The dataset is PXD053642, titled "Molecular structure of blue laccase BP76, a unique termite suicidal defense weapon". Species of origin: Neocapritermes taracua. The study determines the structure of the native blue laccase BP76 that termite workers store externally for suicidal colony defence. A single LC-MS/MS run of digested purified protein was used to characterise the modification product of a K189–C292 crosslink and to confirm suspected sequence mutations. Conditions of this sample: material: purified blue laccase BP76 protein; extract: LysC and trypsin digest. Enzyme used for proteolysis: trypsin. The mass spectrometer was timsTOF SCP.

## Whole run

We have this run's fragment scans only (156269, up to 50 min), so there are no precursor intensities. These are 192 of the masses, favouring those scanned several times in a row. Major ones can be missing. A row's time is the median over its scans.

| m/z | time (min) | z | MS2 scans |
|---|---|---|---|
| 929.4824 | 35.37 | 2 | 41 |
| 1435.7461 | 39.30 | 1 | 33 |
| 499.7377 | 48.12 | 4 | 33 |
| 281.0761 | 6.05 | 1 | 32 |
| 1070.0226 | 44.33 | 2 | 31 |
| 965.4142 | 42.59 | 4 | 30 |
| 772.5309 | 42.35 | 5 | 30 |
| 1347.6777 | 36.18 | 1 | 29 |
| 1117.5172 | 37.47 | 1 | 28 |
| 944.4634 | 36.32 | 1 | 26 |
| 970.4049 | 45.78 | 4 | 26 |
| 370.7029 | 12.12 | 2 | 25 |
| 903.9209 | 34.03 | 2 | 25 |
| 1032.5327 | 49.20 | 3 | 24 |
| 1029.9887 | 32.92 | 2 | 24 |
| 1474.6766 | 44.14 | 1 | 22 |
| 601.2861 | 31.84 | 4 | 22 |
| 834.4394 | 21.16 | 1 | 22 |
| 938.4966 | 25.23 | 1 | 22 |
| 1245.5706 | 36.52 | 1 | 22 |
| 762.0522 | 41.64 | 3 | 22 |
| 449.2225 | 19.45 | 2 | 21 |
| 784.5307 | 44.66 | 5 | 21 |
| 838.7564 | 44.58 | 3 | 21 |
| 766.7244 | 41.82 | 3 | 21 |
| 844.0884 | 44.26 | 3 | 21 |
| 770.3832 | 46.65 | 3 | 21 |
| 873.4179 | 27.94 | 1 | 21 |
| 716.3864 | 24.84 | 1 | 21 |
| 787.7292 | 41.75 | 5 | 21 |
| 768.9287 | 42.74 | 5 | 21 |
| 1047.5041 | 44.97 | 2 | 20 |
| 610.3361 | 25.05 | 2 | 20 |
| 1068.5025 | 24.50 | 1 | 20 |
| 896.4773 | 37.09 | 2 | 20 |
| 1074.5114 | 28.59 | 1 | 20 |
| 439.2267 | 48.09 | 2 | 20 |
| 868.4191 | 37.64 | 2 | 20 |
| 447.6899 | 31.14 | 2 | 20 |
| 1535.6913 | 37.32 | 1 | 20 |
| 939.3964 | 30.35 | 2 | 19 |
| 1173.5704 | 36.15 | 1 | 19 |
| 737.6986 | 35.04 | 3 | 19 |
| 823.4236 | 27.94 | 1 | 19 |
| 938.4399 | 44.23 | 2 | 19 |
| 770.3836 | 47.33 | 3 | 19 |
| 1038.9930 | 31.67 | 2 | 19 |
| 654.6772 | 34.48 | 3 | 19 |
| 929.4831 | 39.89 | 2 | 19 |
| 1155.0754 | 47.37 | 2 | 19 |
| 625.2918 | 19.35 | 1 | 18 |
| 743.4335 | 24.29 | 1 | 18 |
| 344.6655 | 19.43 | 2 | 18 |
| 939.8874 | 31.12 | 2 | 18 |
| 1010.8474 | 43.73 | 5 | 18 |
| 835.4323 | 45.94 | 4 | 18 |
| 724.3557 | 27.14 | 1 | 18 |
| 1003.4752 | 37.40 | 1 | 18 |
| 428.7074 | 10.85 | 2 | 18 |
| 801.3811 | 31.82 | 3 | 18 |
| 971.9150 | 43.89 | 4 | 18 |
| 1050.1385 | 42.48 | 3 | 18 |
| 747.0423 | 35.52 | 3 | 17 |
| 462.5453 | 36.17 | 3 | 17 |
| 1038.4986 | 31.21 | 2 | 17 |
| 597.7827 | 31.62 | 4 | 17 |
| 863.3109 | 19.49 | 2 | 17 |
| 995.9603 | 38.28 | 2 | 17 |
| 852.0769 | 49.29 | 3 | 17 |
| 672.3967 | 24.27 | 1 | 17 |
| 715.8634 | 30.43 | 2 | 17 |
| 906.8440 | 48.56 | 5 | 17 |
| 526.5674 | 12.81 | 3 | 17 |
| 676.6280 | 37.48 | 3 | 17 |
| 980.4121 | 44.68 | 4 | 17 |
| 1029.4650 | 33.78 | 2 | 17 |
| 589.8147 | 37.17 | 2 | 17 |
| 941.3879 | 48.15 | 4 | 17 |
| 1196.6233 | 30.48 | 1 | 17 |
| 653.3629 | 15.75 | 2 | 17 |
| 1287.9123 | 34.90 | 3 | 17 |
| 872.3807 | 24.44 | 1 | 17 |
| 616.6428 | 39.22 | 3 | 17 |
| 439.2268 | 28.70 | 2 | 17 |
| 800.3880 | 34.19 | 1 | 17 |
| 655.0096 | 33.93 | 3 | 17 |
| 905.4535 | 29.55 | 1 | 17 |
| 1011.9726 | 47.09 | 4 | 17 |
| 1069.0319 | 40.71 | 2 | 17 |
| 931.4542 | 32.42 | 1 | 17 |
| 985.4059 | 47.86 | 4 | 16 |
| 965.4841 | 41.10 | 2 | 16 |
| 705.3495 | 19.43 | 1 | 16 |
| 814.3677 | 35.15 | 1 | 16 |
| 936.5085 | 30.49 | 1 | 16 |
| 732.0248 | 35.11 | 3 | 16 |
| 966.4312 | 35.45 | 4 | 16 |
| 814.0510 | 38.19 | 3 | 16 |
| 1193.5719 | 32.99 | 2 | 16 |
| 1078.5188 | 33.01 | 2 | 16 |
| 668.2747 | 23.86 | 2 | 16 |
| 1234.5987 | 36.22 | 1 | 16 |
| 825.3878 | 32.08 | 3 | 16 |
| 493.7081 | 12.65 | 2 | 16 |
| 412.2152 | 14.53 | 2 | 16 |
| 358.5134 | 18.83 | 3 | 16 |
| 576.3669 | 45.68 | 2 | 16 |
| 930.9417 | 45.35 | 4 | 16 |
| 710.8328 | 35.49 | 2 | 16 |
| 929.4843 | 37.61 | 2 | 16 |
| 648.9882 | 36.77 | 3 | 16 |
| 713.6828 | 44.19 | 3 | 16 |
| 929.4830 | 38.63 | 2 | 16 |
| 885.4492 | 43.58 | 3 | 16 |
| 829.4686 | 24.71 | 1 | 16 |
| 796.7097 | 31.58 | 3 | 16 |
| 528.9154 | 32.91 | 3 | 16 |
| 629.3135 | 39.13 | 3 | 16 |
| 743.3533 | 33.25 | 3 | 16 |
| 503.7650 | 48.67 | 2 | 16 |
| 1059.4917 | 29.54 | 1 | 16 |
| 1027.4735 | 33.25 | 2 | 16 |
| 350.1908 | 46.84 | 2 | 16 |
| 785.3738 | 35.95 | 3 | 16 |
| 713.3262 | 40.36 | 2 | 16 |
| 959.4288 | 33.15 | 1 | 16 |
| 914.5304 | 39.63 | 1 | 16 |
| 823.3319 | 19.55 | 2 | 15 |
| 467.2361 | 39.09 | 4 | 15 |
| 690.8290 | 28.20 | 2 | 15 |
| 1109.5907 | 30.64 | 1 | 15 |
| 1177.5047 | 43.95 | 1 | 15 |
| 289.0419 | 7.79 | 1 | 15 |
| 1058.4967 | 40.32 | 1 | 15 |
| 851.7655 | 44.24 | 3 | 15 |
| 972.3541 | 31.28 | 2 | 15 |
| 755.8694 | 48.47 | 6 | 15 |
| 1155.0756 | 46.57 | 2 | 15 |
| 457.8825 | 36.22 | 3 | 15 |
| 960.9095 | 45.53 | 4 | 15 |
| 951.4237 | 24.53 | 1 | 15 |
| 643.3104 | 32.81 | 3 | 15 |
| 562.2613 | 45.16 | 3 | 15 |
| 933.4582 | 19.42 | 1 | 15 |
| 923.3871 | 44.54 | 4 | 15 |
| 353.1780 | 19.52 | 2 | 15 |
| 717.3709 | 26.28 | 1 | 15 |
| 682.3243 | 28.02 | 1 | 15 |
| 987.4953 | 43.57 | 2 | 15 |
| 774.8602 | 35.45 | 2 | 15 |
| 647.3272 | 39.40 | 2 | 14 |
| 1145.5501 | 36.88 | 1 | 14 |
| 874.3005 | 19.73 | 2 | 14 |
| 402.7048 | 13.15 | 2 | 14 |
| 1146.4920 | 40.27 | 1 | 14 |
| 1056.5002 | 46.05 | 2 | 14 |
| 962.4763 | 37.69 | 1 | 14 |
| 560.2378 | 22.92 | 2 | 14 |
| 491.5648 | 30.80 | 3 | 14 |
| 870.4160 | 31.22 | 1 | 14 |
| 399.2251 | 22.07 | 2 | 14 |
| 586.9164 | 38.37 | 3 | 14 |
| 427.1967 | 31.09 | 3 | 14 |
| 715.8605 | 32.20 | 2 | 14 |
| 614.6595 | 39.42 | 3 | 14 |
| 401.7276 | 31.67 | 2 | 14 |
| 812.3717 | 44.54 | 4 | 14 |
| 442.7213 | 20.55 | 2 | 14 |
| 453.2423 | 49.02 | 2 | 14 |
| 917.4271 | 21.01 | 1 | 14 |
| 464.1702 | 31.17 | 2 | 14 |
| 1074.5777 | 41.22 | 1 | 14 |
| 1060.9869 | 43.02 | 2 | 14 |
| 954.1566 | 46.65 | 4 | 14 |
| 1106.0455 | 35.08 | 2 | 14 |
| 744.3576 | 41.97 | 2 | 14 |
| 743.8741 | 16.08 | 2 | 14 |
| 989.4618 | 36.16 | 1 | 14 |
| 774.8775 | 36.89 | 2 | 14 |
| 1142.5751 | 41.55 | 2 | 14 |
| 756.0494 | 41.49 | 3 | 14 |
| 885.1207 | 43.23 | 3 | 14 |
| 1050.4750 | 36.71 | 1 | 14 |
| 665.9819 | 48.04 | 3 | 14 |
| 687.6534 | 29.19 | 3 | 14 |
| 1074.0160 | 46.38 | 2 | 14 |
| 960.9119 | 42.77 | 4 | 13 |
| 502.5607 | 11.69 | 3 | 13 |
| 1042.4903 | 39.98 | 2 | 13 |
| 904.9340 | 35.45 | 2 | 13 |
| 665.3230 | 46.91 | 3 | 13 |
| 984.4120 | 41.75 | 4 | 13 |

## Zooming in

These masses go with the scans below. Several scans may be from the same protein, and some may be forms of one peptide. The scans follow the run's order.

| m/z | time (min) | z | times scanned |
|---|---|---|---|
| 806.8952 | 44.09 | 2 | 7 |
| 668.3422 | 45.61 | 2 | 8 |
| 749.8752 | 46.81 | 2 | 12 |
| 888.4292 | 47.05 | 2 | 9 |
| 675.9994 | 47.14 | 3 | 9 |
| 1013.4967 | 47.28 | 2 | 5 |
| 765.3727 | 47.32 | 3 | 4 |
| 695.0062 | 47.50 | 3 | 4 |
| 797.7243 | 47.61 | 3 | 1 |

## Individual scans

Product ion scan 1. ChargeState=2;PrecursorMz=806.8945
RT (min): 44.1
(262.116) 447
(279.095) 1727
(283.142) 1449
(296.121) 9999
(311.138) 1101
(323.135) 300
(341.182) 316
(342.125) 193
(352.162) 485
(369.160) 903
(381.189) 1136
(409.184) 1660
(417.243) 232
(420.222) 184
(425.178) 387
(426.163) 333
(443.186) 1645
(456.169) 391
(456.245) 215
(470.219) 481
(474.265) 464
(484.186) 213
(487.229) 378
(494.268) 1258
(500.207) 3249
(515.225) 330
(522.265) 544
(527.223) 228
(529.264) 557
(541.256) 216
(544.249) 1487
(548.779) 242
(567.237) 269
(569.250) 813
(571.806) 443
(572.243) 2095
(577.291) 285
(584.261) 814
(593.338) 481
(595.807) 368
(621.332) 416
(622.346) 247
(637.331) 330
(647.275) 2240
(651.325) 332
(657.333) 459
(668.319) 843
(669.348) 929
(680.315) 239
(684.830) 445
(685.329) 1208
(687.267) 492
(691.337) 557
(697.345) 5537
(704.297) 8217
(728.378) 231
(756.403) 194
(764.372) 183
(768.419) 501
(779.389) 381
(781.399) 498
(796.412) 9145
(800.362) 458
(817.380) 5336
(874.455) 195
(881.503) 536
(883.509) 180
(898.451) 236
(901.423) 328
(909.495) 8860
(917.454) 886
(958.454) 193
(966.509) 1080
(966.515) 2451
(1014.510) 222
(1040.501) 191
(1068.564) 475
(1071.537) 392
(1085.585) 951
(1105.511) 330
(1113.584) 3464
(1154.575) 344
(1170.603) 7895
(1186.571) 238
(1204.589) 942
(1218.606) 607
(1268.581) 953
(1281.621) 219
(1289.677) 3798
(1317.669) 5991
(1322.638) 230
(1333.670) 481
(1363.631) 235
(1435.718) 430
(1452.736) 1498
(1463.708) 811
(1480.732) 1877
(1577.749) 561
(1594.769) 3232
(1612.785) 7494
First choice: KPDENIVLGFGFYN (prob. 0.99)
From: Laccase BP76 (A0A0S3AND7, Neocapritermes taracua)
Matched peaks: 262.116 GFG internal, 279.095 y2-17, 283.142 FY-28 internal, 296.121 y2, 311.138 FY internal, 341.182 b3, 342.125 PDE internal, 352.162 FGF internal, 409.184 GFGF internal, 417.243 VLGF internal, 425.178 y3-18, 426.163 y3-17, 443.186 y3, 456.169 PDEN internal, 470.219 b4, 500.207 y4, 515.225 FGFY internal, 548.779 b10-17(2+), 567.237 b5-17, 569.250 PDENI internal, 577.291 b11-17(2+), 584.261 b5, 647.275 y5, 668.319 PDENIV internal, 669.348 a6, 680.315 b6-17, 687.267 y6-17, 697.345 b6, 704.297 y6, 768.419 a7, 779.389 b7-17, 796.412 b7, 817.380 y7, 881.503 a8, 909.495 b8, 966.515 b9, 1085.585 a10, 1113.584 b10, 1170.603 b11, 1289.677 a12, 1317.669 b12, 1452.736 a13, 1463.708 b13-17, 1480.732 b13, 1612.785 prec

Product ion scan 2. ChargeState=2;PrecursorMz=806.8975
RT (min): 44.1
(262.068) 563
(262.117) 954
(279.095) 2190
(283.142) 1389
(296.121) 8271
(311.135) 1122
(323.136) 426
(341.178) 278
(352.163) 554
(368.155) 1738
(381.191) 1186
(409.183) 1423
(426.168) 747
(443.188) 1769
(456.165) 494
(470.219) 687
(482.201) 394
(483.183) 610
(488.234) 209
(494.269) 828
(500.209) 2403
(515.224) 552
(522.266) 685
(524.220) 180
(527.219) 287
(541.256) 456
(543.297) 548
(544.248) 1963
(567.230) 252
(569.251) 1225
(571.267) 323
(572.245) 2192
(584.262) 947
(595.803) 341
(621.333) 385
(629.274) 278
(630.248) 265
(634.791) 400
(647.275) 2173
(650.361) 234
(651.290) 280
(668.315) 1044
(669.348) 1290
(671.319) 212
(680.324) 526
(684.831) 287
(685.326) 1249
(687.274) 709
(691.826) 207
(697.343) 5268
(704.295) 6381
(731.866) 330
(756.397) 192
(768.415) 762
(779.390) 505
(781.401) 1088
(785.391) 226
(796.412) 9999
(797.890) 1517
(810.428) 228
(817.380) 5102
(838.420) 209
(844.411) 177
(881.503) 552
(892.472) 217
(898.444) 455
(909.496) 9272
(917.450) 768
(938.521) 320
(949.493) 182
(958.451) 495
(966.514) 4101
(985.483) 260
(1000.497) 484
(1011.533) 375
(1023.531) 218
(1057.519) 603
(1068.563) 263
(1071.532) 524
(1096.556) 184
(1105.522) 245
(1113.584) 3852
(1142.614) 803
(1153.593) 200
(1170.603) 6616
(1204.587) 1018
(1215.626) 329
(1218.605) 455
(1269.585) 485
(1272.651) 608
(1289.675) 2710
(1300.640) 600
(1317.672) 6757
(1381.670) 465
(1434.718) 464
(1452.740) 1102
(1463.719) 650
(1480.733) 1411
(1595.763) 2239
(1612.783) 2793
The same precursor as scan 1 and at about the same time. Shared peaks include scan 1's b12, b13, y2, y3, y4, y5, y6 and y7.
First choice: KPDENIVLGFGFYN (prob. 0.99)
From: Laccase BP76 (A0A0S3AND7, Neocapritermes taracua)
Matched peaks: 262.117 GFG internal, 279.095 y2-17, 283.142 FY-28 internal, 296.121 y2, 311.135 FY internal, 341.178 b3, 352.163 FGF internal, 368.155 GFY internal, 409.183 GFGF internal, 443.188 y3, 456.165 PDEN internal, 470.219 b4, 482.201 y4-18, 483.183 y4-17, 500.209 y4, 515.224 FGFY internal, 567.230 b5-17, 569.251 PDENI internal, 584.262 b5, 630.248 y5-17, 647.275 y5, 668.315 PDENIV internal, 669.348 a6, 680.324 b6-17, 687.274 y6-17, 697.343 b6, 704.295 y6, 731.866 b13-18(2+), 768.415 a7, 779.390 b7-17, 796.412 b7, 797.890 prec-18(2+), 817.380 y7, 881.503 a8, 892.472 b8-17, 909.496 b8, 938.521 a9, 949.493 b9-17, 966.514 b9, 1096.556 b10-17, 1113.584 b10, 1142.614 a11, 1170.603 b11, 1289.675 a12, 1300.640 b12-17, 1317.672 b12, 1452.740 a13, 1480.733 b13, 1612.783 prec

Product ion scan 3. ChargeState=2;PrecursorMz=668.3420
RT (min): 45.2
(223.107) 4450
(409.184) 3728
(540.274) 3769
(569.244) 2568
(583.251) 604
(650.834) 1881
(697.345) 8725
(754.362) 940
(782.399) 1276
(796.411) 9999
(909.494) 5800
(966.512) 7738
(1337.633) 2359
Compared with scan 1, this peptide measures about 277.11 Da lighter. Recurring here: scan 1's b6, b7, b8 and b9. Moved by the same mass: scan 1's y4 to 223.107 (y2 here), y7 to 540.274 (y5 here).
First choice: KPDENIVLGFGF (prob. 0.90)
From: Laccase BP76 (A0A0S3AND7, Neocapritermes taracua)
Matched peaks: 223.107 y2, 409.184 y4-18, 540.274 y5, 697.345 b6, 796.411 b7, 909.494 b8, 966.512 b9

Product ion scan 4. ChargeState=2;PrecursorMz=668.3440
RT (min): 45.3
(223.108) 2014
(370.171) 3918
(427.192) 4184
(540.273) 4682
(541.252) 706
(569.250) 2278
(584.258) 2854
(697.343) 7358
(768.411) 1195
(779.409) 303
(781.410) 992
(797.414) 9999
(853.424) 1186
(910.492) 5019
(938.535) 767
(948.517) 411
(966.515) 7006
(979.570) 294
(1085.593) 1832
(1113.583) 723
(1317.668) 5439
Same precursor as scan 3 and at about the same time. Recurring here: that scan's b6, b9, y2 and y5.
First choice: KPDENIVLGFGF (prob. 0.99)
From: Laccase BP76 (A0A0S3AND7, Neocapritermes taracua)
Matched peaks: 223.108 y2, 370.171 y3, 427.192 y4, 540.273 y5, 569.250 PDENI internal, 584.258 b5, 697.343 b6, 948.517 b9-18, 966.515 b9, 1113.583 b10

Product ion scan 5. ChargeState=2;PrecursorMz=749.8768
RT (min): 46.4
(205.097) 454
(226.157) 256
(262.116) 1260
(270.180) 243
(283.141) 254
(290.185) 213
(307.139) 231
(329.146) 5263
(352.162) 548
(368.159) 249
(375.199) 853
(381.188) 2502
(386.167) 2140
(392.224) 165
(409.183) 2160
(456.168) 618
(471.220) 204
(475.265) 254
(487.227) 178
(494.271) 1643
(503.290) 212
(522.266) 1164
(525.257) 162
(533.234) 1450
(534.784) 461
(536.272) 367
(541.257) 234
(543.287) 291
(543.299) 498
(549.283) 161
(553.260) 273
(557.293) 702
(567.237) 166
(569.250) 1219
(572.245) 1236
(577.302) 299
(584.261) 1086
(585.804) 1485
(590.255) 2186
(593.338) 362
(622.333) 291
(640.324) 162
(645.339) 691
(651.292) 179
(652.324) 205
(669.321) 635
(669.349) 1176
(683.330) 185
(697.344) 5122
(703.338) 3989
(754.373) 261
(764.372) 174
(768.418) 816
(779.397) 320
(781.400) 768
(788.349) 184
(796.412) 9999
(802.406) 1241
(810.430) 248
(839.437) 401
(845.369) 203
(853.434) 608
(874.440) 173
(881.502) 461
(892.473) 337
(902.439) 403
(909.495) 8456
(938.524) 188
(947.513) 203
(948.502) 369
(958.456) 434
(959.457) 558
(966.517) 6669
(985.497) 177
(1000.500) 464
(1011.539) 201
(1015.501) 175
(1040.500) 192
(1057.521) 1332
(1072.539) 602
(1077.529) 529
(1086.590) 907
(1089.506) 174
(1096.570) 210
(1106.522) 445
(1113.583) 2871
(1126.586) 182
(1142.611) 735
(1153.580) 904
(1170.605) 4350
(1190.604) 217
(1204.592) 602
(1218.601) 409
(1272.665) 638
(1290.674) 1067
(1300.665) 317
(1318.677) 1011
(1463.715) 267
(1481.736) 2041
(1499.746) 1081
Relative to scan 1, this peptide measures about 114.04 Da lighter. Recurring here: scan 1's b5, b6, b7, b8, b9, b10 and b11. Shifted by that mass: that scan's y3 to 329.146 (y2 here), y4 to 386.167 (y3 here), y5 to 533.234 (y4 here), y6 to 590.255 (y5 here), y7 to 703.338 (y6 here).
First choice: KPDENIVLGFGFY (prob. 0.99)
From: Laccase BP76 (A0A0S3AND7, Neocapritermes taracua)
Matched peaks: 262.116 GFG internal, 270.180 VLG internal, 329.146 y2, 352.162 FGF internal, 368.159 y3-18, 375.199 LGFG internal, 386.167 y3, 409.183 GFGF internal, 456.168 PDEN internal, 533.234 y4, 557.293 b10(2+), 567.237 b5-17, 569.250 PDENI internal, 584.261 b5, 585.804 b11(2+), 590.255 y5, 669.349 a6, 697.344 b6, 703.338 y6, 768.418 a7, 796.412 b7, 802.406 y7, 881.502 a8, 892.473 b8-17, 909.495 b8, 938.524 a9, 948.502 b9-18, 966.517 b9, 1113.583 b10, 1142.611 a11, 1153.580 b11-17, 1170.605 b11

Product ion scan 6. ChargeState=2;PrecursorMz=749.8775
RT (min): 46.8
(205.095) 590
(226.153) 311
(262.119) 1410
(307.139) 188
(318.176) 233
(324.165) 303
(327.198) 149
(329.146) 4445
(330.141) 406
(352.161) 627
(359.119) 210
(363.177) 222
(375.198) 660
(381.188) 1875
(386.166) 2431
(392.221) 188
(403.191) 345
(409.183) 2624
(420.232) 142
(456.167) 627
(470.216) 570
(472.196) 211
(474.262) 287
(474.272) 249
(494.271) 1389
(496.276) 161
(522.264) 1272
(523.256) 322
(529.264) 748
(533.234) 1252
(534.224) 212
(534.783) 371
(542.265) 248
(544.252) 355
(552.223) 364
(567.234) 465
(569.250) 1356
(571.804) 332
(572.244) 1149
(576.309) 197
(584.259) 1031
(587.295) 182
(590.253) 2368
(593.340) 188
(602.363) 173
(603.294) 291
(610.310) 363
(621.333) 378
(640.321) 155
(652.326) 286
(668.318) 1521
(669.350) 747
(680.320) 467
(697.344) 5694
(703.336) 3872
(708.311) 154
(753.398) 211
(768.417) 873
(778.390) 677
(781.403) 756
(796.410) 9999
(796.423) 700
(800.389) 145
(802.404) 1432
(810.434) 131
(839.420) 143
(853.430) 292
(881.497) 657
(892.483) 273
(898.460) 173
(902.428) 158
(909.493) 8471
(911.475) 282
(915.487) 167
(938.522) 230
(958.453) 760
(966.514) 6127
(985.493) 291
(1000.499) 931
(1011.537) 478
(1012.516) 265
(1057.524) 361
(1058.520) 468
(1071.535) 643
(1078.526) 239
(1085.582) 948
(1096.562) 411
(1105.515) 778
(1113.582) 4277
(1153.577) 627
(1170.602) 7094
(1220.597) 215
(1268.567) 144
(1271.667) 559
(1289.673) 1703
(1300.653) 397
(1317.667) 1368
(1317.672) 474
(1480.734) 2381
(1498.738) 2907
The same precursor as scan 5 and at about the same time. Shared peaks include that scan's b10, b11, y2, y3, y4, y5, y6 and y7.
First choice: KPDENIVLGFGFY (prob. 0.99)
From: Laccase BP76 (A0A0S3AND7, Neocapritermes taracua)
Matched peaks: 205.095 GF internal, 226.153 b2, 318.176 LGF internal, 327.198 NIV internal, 329.146 y2, 352.161 FGF internal, 359.119 DEN internal, 375.198 LGFG internal, 386.166 y3, 409.183 GFGF internal, 456.167 PDEN internal, 470.216 b4, 472.196 DENI internal, 533.234 y4, 567.234 b5-17, 569.250 PDENI internal, 584.259 b5, 590.253 y5, 668.318 PDENIV internal, 669.350 a6, 680.320 b6-17, 697.344 b6, 703.336 y6, 768.417 a7, 796.410 b7, 802.404 y7, 881.497 a8, 909.493 b8, 915.487 y8, 938.522 a9, 966.514 b9, 1085.582 a10, 1096.562 b10-17, 1113.582 b10, 1153.577 b11-17, 1170.602 b11, 1289.673 a12, 1300.653 b12-17, 1317.672 b12, 1498.738 prec

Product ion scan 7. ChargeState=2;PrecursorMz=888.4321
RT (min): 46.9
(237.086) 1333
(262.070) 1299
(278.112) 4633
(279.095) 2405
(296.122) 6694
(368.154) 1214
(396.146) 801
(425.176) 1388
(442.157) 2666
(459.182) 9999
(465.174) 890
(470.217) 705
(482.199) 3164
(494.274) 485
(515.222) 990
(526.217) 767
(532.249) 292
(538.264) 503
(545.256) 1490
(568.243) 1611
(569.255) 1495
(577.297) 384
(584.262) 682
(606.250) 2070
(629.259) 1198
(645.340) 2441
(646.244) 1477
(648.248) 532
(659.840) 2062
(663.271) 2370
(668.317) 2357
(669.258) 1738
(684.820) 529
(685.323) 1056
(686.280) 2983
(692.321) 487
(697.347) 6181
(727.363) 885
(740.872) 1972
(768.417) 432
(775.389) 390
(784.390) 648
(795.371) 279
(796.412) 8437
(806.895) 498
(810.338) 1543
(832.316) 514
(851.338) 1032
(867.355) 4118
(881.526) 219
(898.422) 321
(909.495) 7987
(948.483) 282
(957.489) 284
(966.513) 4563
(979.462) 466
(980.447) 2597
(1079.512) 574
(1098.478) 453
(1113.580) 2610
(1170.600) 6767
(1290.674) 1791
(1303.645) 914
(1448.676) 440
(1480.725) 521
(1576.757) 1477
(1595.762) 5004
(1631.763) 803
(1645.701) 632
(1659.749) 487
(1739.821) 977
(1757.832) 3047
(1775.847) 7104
Compared with scan 2, the neutral mass is about 163.07 Da heavier. The peaks in common include scan 2's b5, b6, b7, b8, b9, b10, b11 and b13. Moved by the same mass: that scan's y2 to 459.182 (y3 here), y3 to 606.250 (y4 here), y4 to 663.271 (y5 here), y5 to 810.338 (y6 here), y6 to 867.355 (y7 here).
First choice: KPDENIVLGFGFYNY (prob. 0.99)
From: Laccase BP76 (A0A0S3AND7, Neocapritermes taracua)
Matched peaks: 278.112 y2-18, 279.095 y2-17, 296.122 y2, 368.154 GFY internal, 425.176 FYN internal, 442.157 y3-17, 459.182 y3, 470.217 b4, 482.199 GFYN internal, 515.222 FGFY internal, 569.255 PDENI internal, 577.297 b11-17(2+), 584.262 b5, 606.250 y4, 646.244 y5-17, 663.271 y5, 668.317 PDENIV internal, 697.347 b6, 740.872 b13(2+), 768.417 a7, 796.412 b7, 810.338 y6, 867.355 y7, 909.495 b8, 966.513 b9, 980.447 y8, 1079.512 y9, 1113.580 b10, 1170.600 b11, 1480.725 b13, 1576.757 b14-18, 1775.847 prec

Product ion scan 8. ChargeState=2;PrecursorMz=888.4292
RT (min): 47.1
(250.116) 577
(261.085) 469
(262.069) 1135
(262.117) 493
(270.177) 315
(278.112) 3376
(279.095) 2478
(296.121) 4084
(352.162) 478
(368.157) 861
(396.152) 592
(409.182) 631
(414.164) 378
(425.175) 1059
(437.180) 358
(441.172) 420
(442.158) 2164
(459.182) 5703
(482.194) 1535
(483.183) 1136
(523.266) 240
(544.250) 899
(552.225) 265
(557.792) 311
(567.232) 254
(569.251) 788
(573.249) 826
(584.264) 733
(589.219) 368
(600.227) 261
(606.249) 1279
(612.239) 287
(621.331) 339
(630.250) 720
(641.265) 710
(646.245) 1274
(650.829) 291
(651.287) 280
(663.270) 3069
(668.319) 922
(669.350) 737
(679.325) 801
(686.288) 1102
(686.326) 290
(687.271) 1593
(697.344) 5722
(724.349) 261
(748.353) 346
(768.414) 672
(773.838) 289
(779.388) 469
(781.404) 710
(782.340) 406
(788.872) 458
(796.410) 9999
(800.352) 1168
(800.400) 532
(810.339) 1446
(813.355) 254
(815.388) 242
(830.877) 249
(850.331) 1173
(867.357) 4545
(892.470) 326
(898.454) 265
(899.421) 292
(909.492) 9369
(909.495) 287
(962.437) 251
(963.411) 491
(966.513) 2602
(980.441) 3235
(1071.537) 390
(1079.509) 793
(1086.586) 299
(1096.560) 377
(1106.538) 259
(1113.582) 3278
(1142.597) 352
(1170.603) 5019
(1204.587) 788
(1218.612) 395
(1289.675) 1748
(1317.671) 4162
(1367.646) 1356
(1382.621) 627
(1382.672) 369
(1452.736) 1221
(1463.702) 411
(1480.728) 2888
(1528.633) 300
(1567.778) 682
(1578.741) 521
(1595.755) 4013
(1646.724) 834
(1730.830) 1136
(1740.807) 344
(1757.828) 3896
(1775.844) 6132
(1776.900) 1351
Same precursor as scan 7 and at about the same time. Shared peaks include scan 7's y2, y3, y4, y5, y6, y7, y8 and y9.
First choice: KPDENIVLGFGFYNY (prob. 0.99)
From: Laccase BP76 (A0A0S3AND7, Neocapritermes taracua)
Matched peaks: 262.117 GFG internal, 270.177 VLG internal, 278.112 y2-18, 279.095 y2-17, 296.121 y2, 352.162 FGF internal, 368.157 GFY internal, 409.182 GFGF internal, 425.175 FYN internal, 441.172 y3-18, 442.158 y3-17, 459.182 y3, 482.194 GFYN internal, 567.232 b5-17, 569.251 PDENI internal, 584.264 b5, 589.219 y4-17, 606.249 y4, 646.245 y5-17, 650.829 b12-17(2+), 663.270 y5, 668.319 PDENIV internal, 669.350 a6, 697.344 b6, 768.414 a7, 779.388 b7-17, 796.410 b7, 810.339 y6, 850.331 y7-17, 867.357 y7, 892.470 b8-17, 909.495 b8, 963.411 y8-17, 966.513 b9, 980.441 y8, 1079.509 y9, 1096.560 b10-17, 1113.582 b10, 1170.603 b11, 1289.675 a12, 1317.671 b12, 1452.736 a13, 1463.702 b13-17, 1480.728 b13, 1775.844 prec

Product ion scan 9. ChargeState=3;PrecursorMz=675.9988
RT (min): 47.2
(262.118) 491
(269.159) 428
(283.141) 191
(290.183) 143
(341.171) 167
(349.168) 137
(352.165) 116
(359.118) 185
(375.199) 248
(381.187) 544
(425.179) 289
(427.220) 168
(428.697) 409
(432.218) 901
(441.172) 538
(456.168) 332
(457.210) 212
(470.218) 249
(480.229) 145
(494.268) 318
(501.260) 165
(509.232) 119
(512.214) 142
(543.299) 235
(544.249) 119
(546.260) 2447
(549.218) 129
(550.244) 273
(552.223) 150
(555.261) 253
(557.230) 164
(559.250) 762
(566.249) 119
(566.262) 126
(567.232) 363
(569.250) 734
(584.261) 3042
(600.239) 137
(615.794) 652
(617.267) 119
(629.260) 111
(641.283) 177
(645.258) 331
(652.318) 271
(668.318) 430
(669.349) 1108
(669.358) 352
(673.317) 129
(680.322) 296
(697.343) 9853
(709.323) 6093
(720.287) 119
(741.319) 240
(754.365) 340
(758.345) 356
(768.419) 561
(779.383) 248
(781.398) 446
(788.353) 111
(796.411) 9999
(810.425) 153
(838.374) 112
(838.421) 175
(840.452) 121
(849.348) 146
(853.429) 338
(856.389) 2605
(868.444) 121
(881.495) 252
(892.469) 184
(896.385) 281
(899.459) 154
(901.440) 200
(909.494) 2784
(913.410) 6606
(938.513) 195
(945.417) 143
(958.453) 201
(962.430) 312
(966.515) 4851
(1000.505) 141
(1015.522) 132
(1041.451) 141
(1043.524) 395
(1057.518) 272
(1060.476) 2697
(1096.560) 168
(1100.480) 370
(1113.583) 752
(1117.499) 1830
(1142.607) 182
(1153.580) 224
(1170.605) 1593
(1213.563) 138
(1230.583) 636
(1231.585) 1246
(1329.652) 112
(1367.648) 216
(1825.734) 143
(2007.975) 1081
Against scan 7, the neutral mass is about 250.12 Da heavier. Recurring here: that scan's b4, b5, b6, b7, b8, b9, b10 and b11. Moved by the same mass: that scan's y2 to 546.260 (y4 here), y3 to 709.323 (y5 here), y4 to 856.389 (y6 here), y5 to 913.410 (y7 here), y6 to 1060.476 (y8 here).
First choice: KPDENIVLGFGFYNYLH (prob. 0.99)
From: Laccase BP76 (A0A0S3AND7, Neocapritermes taracua)
Matched peaks: 262.118 GFG internal, 269.159 y2, 359.118 DEN internal, 375.199 LGFG internal, 425.179 FYN internal, 428.697 y6(2+), 432.218 y3, 441.172 YNY internal, 456.168 PDEN internal, 457.210 y7(2+), 470.218 b4, 546.260 y4, 559.250 y9(2+), 566.249 b5-18, 567.232 b5-17, 569.250 PDENI internal, 584.261 b5, 615.794 y10(2+), 668.318 PDENIV internal, 669.349 a6, 680.322 b6-17, 697.343 b6, 709.323 y5, 768.419 a7, 779.383 b7-17, 796.411 b7, 856.389 y6, 881.495 a8, 892.469 b8-17, 896.385 y7-17, 909.494 b8, 913.410 y7, 966.515 b9, 1060.476 y8, 1096.560 b10-17, 1100.480 y9-17, 1113.583 b10, 1117.499 y9, 1142.607 a11, 1153.580 b11-17, 1170.605 b11, 1213.563 y10-17, 1230.583 y10, 1329.652 y11

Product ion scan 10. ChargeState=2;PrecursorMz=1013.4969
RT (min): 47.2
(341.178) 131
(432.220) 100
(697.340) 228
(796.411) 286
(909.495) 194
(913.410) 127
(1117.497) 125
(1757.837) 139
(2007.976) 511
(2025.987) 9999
Same neutral mass as scan 9, in a different charge state and at about the same time. The peaks in common include that scan's b6, b7, b8, y3, y7 and y9.
First choice: KPDENIVLGFGFYNYLH (prob. 0.90)
From: Laccase BP76 (A0A0S3AND7, Neocapritermes taracua)
Matched peaks: 341.178 b3, 432.220 y3, 697.340 b6, 796.411 b7, 909.495 b8, 913.410 y7, 1117.497 y9, 1757.837 b15, 2025.987 prec

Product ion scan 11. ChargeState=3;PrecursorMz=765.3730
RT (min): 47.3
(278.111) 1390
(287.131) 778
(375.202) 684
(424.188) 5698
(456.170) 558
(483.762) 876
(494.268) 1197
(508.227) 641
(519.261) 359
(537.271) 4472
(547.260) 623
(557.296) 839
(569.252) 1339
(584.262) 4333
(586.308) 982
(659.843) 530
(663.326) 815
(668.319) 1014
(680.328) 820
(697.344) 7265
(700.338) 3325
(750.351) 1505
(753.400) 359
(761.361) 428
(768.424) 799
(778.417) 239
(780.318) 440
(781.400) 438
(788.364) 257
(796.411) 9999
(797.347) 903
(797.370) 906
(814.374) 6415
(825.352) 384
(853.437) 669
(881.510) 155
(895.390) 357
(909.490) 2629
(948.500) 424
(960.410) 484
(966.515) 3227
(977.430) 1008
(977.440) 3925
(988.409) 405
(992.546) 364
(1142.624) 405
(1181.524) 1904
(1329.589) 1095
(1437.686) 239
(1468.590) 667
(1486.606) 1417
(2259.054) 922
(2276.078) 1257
Against scan 10, this peptide measures about 268.12 Da heavier. Shared peaks include that scan's b6, b7 and b8. Moved by the same mass: that scan's y3 to 700.338 (y6 here), y7 to 1181.524 (y10 here).
First choice: KPDENIVLGFGFYNYLHGPN (prob. 0.99)
From: Laccase BP76 (A0A0S3AND7, Neocapritermes taracua)
Matched peaks: 278.111 YN internal, 287.131 y3, 375.202 LGFG internal, 424.188 y4, 456.170 PDEN internal, 483.762 b9(2+), 537.271 y5, 557.296 b10(2+), 569.252 PDENI internal, 584.262 b5, 668.319 PDENIV internal, 697.344 b6, 700.338 y6, 796.411 b7, 797.347 y7-17, 814.374 y7, 909.490 b8, 948.500 b9-18, 960.410 y8-17, 966.515 b9, 977.440 y8, 1181.524 y10

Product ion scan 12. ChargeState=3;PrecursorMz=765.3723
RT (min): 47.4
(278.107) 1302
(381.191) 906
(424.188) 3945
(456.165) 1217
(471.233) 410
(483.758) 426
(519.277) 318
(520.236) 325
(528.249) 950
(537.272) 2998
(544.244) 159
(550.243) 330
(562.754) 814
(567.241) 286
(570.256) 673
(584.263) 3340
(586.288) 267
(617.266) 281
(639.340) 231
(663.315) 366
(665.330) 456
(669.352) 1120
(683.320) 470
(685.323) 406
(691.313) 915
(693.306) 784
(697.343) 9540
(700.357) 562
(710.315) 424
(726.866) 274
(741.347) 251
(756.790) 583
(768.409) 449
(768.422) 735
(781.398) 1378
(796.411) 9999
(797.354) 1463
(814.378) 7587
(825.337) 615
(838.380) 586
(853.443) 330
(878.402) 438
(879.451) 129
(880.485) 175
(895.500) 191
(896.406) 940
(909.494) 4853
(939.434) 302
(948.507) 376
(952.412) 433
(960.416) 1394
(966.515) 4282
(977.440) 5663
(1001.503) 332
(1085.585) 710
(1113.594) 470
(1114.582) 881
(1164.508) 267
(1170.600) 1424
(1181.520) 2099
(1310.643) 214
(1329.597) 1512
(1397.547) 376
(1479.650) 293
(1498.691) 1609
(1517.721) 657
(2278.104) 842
The same precursor as scan 11 and at about the same time. Recurring here: that scan's b8, b9, b9(2+), y4, y5, y7, y8 and y10.
First choice: KPDENIVLGFGFYNYLHGPN (prob. 0.99)
From: Laccase BP76 (A0A0S3AND7, Neocapritermes taracua)
Matched peaks: 424.188 y4, 456.165 PDEN internal, 471.233 YLHG internal, 483.758 b9(2+), 528.249 NYLH internal, 537.272 y5, 562.754 y9(2+), 567.241 b5-17, 584.263 b5, 669.352 a6, 693.306 y12(2+), 697.343 b6, 741.347 y13-17(2+), 796.411 b7, 797.354 y7-17, 814.378 y7, 909.494 b8, 948.507 b9-18, 960.416 y8-17, 966.515 b9, 977.440 y8, 1085.585 a10, 1113.594 b10, 1164.508 y10-17, 1170.600 b11, 1181.520 y10, 1498.691 y13

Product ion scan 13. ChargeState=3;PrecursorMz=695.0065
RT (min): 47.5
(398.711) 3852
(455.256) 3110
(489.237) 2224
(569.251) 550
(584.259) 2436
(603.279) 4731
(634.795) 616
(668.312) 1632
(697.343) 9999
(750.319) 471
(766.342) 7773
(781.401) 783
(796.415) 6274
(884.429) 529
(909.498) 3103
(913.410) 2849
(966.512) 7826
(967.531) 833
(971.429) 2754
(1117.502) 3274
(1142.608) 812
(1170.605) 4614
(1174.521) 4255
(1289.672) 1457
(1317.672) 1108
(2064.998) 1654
Compared with scan 10, this peptide measures about 57.02 Da heavier. Recurring here: that scan's b6, b7 and b8. Moved by the same mass: scan 10's y3 to 489.237 (y4 here), y9 to 1174.521 (y10 here).
First choice: KPDENIVLGFGFYNYLHG (prob. 0.99)
From: Laccase BP76 (A0A0S3AND7, Neocapritermes taracua)
Matched peaks: 398.711 b7(2+), 455.256 b8(2+), 489.237 y4, 569.251 PDENI internal, 584.259 b5, 603.279 y5, 697.343 b6, 766.342 y6, 796.415 b7, 909.498 b8, 913.410 y7, 966.512 b9, 1117.502 y9, 1142.608 a11, 1170.605 b11, 1174.521 y10, 1289.672 a12, 1317.672 b12

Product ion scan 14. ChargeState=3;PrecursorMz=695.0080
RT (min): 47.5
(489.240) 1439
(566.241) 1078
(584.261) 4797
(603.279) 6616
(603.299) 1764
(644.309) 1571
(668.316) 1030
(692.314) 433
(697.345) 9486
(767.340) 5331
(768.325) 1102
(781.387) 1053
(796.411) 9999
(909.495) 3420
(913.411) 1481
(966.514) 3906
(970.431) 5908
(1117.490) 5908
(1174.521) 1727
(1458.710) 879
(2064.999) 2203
Same precursor as scan 13 and at about the same time. Recurring here: scan 13's b7, b8, b9, y4, y5, y7, y9 and y10.
First choice: KPDENIVLGFGFYNYLHG (prob. 0.99)
From: Laccase BP76 (A0A0S3AND7, Neocapritermes taracua)
Matched peaks: 489.240 y4, 584.261 b5, 603.279 y5, 644.309 y11(2+), 668.316 PDENIV internal, 697.345 b6, 796.411 b7, 909.495 b8, 913.411 y7, 966.514 b9, 970.431 y8, 1117.490 y9, 1174.521 y10

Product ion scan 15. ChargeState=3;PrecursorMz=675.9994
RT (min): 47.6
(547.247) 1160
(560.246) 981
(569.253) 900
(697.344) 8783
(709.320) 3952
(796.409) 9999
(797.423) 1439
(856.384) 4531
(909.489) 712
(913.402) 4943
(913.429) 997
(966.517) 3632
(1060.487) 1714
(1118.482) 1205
Same precursor as scan 9 and at about the same time. The peaks in common include scan 9's b6, b7, b8, b9, y5, y6, y7 and y8.
First choice: KPDENIVLGFGFYNYLH (prob. 0.90)
From: Laccase BP76 (A0A0S3AND7, Neocapritermes taracua)
Matched peaks: 569.253 PDENI internal, 697.344 b6, 709.320 y5, 796.409 b7, 856.384 y6, 909.489 b8, 913.429 y7, 966.517 b9, 1060.487 y8

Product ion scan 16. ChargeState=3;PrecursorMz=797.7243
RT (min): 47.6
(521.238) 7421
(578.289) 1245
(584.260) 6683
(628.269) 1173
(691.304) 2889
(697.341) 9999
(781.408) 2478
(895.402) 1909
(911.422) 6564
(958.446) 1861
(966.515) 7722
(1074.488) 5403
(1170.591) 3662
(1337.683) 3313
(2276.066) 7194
Compared with scan 11, this peptide measures about 97.05 Da heavier. Shared peaks include scan 11's b5, b6 and b9. Shifted by that mass: that scan's y4 to 521.238 (y5 here), y7 to 911.422 (y8 here), y8 to 1074.488 (y9 here).
First choice: KPDENIVLGFGFYNYLHGPNP (prob. 0.90)
From: Laccase BP76 (A0A0S3AND7, Neocapritermes taracua)
Matched peaks: 521.238 y5, 584.260 b5, 697.341 b6, 911.422 y8, 966.515 b9, 1074.488 y9, 1170.591 b11, 2276.066 b20

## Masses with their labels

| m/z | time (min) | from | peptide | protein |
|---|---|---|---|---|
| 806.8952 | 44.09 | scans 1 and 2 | KPDENIVLGFGFYN | Laccase BP76 (A0A0S3AND7) |
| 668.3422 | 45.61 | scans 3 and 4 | KPDENIVLGFGF | Laccase BP76 (A0A0S3AND7) |
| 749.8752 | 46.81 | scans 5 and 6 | KPDENIVLGFGFY | Laccase BP76 (A0A0S3AND7) |
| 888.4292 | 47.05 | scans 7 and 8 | KPDENIVLGFGFYNY | Laccase BP76 (A0A0S3AND7) |
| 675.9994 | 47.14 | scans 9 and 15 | KPDENIVLGFGFYNYLH | Laccase BP76 (A0A0S3AND7) |
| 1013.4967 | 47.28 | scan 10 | KPDENIVLGFGFYNYLH | Laccase BP76 (A0A0S3AND7) |
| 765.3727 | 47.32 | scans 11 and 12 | KPDENIVLGFGFYNYLHGPN | Laccase BP76 (A0A0S3AND7) |
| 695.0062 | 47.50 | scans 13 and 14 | KPDENIVLGFGFYNYLHG | Laccase BP76 (A0A0S3AND7) |
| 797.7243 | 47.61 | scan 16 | KPDENIVLGFGFYNYLHGPNP | Laccase BP76 (A0A0S3AND7) |

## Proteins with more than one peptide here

- Scans 1, 2, 3, 4, 5, 6, 7, 8, 9, 10, 11, 12, 13, 14, 15 and 16: 8 peptides of Laccase BP76 (A0A0S3AND7, Neocapritermes taracua). These scans cover residues 427-447 of its 657 residues.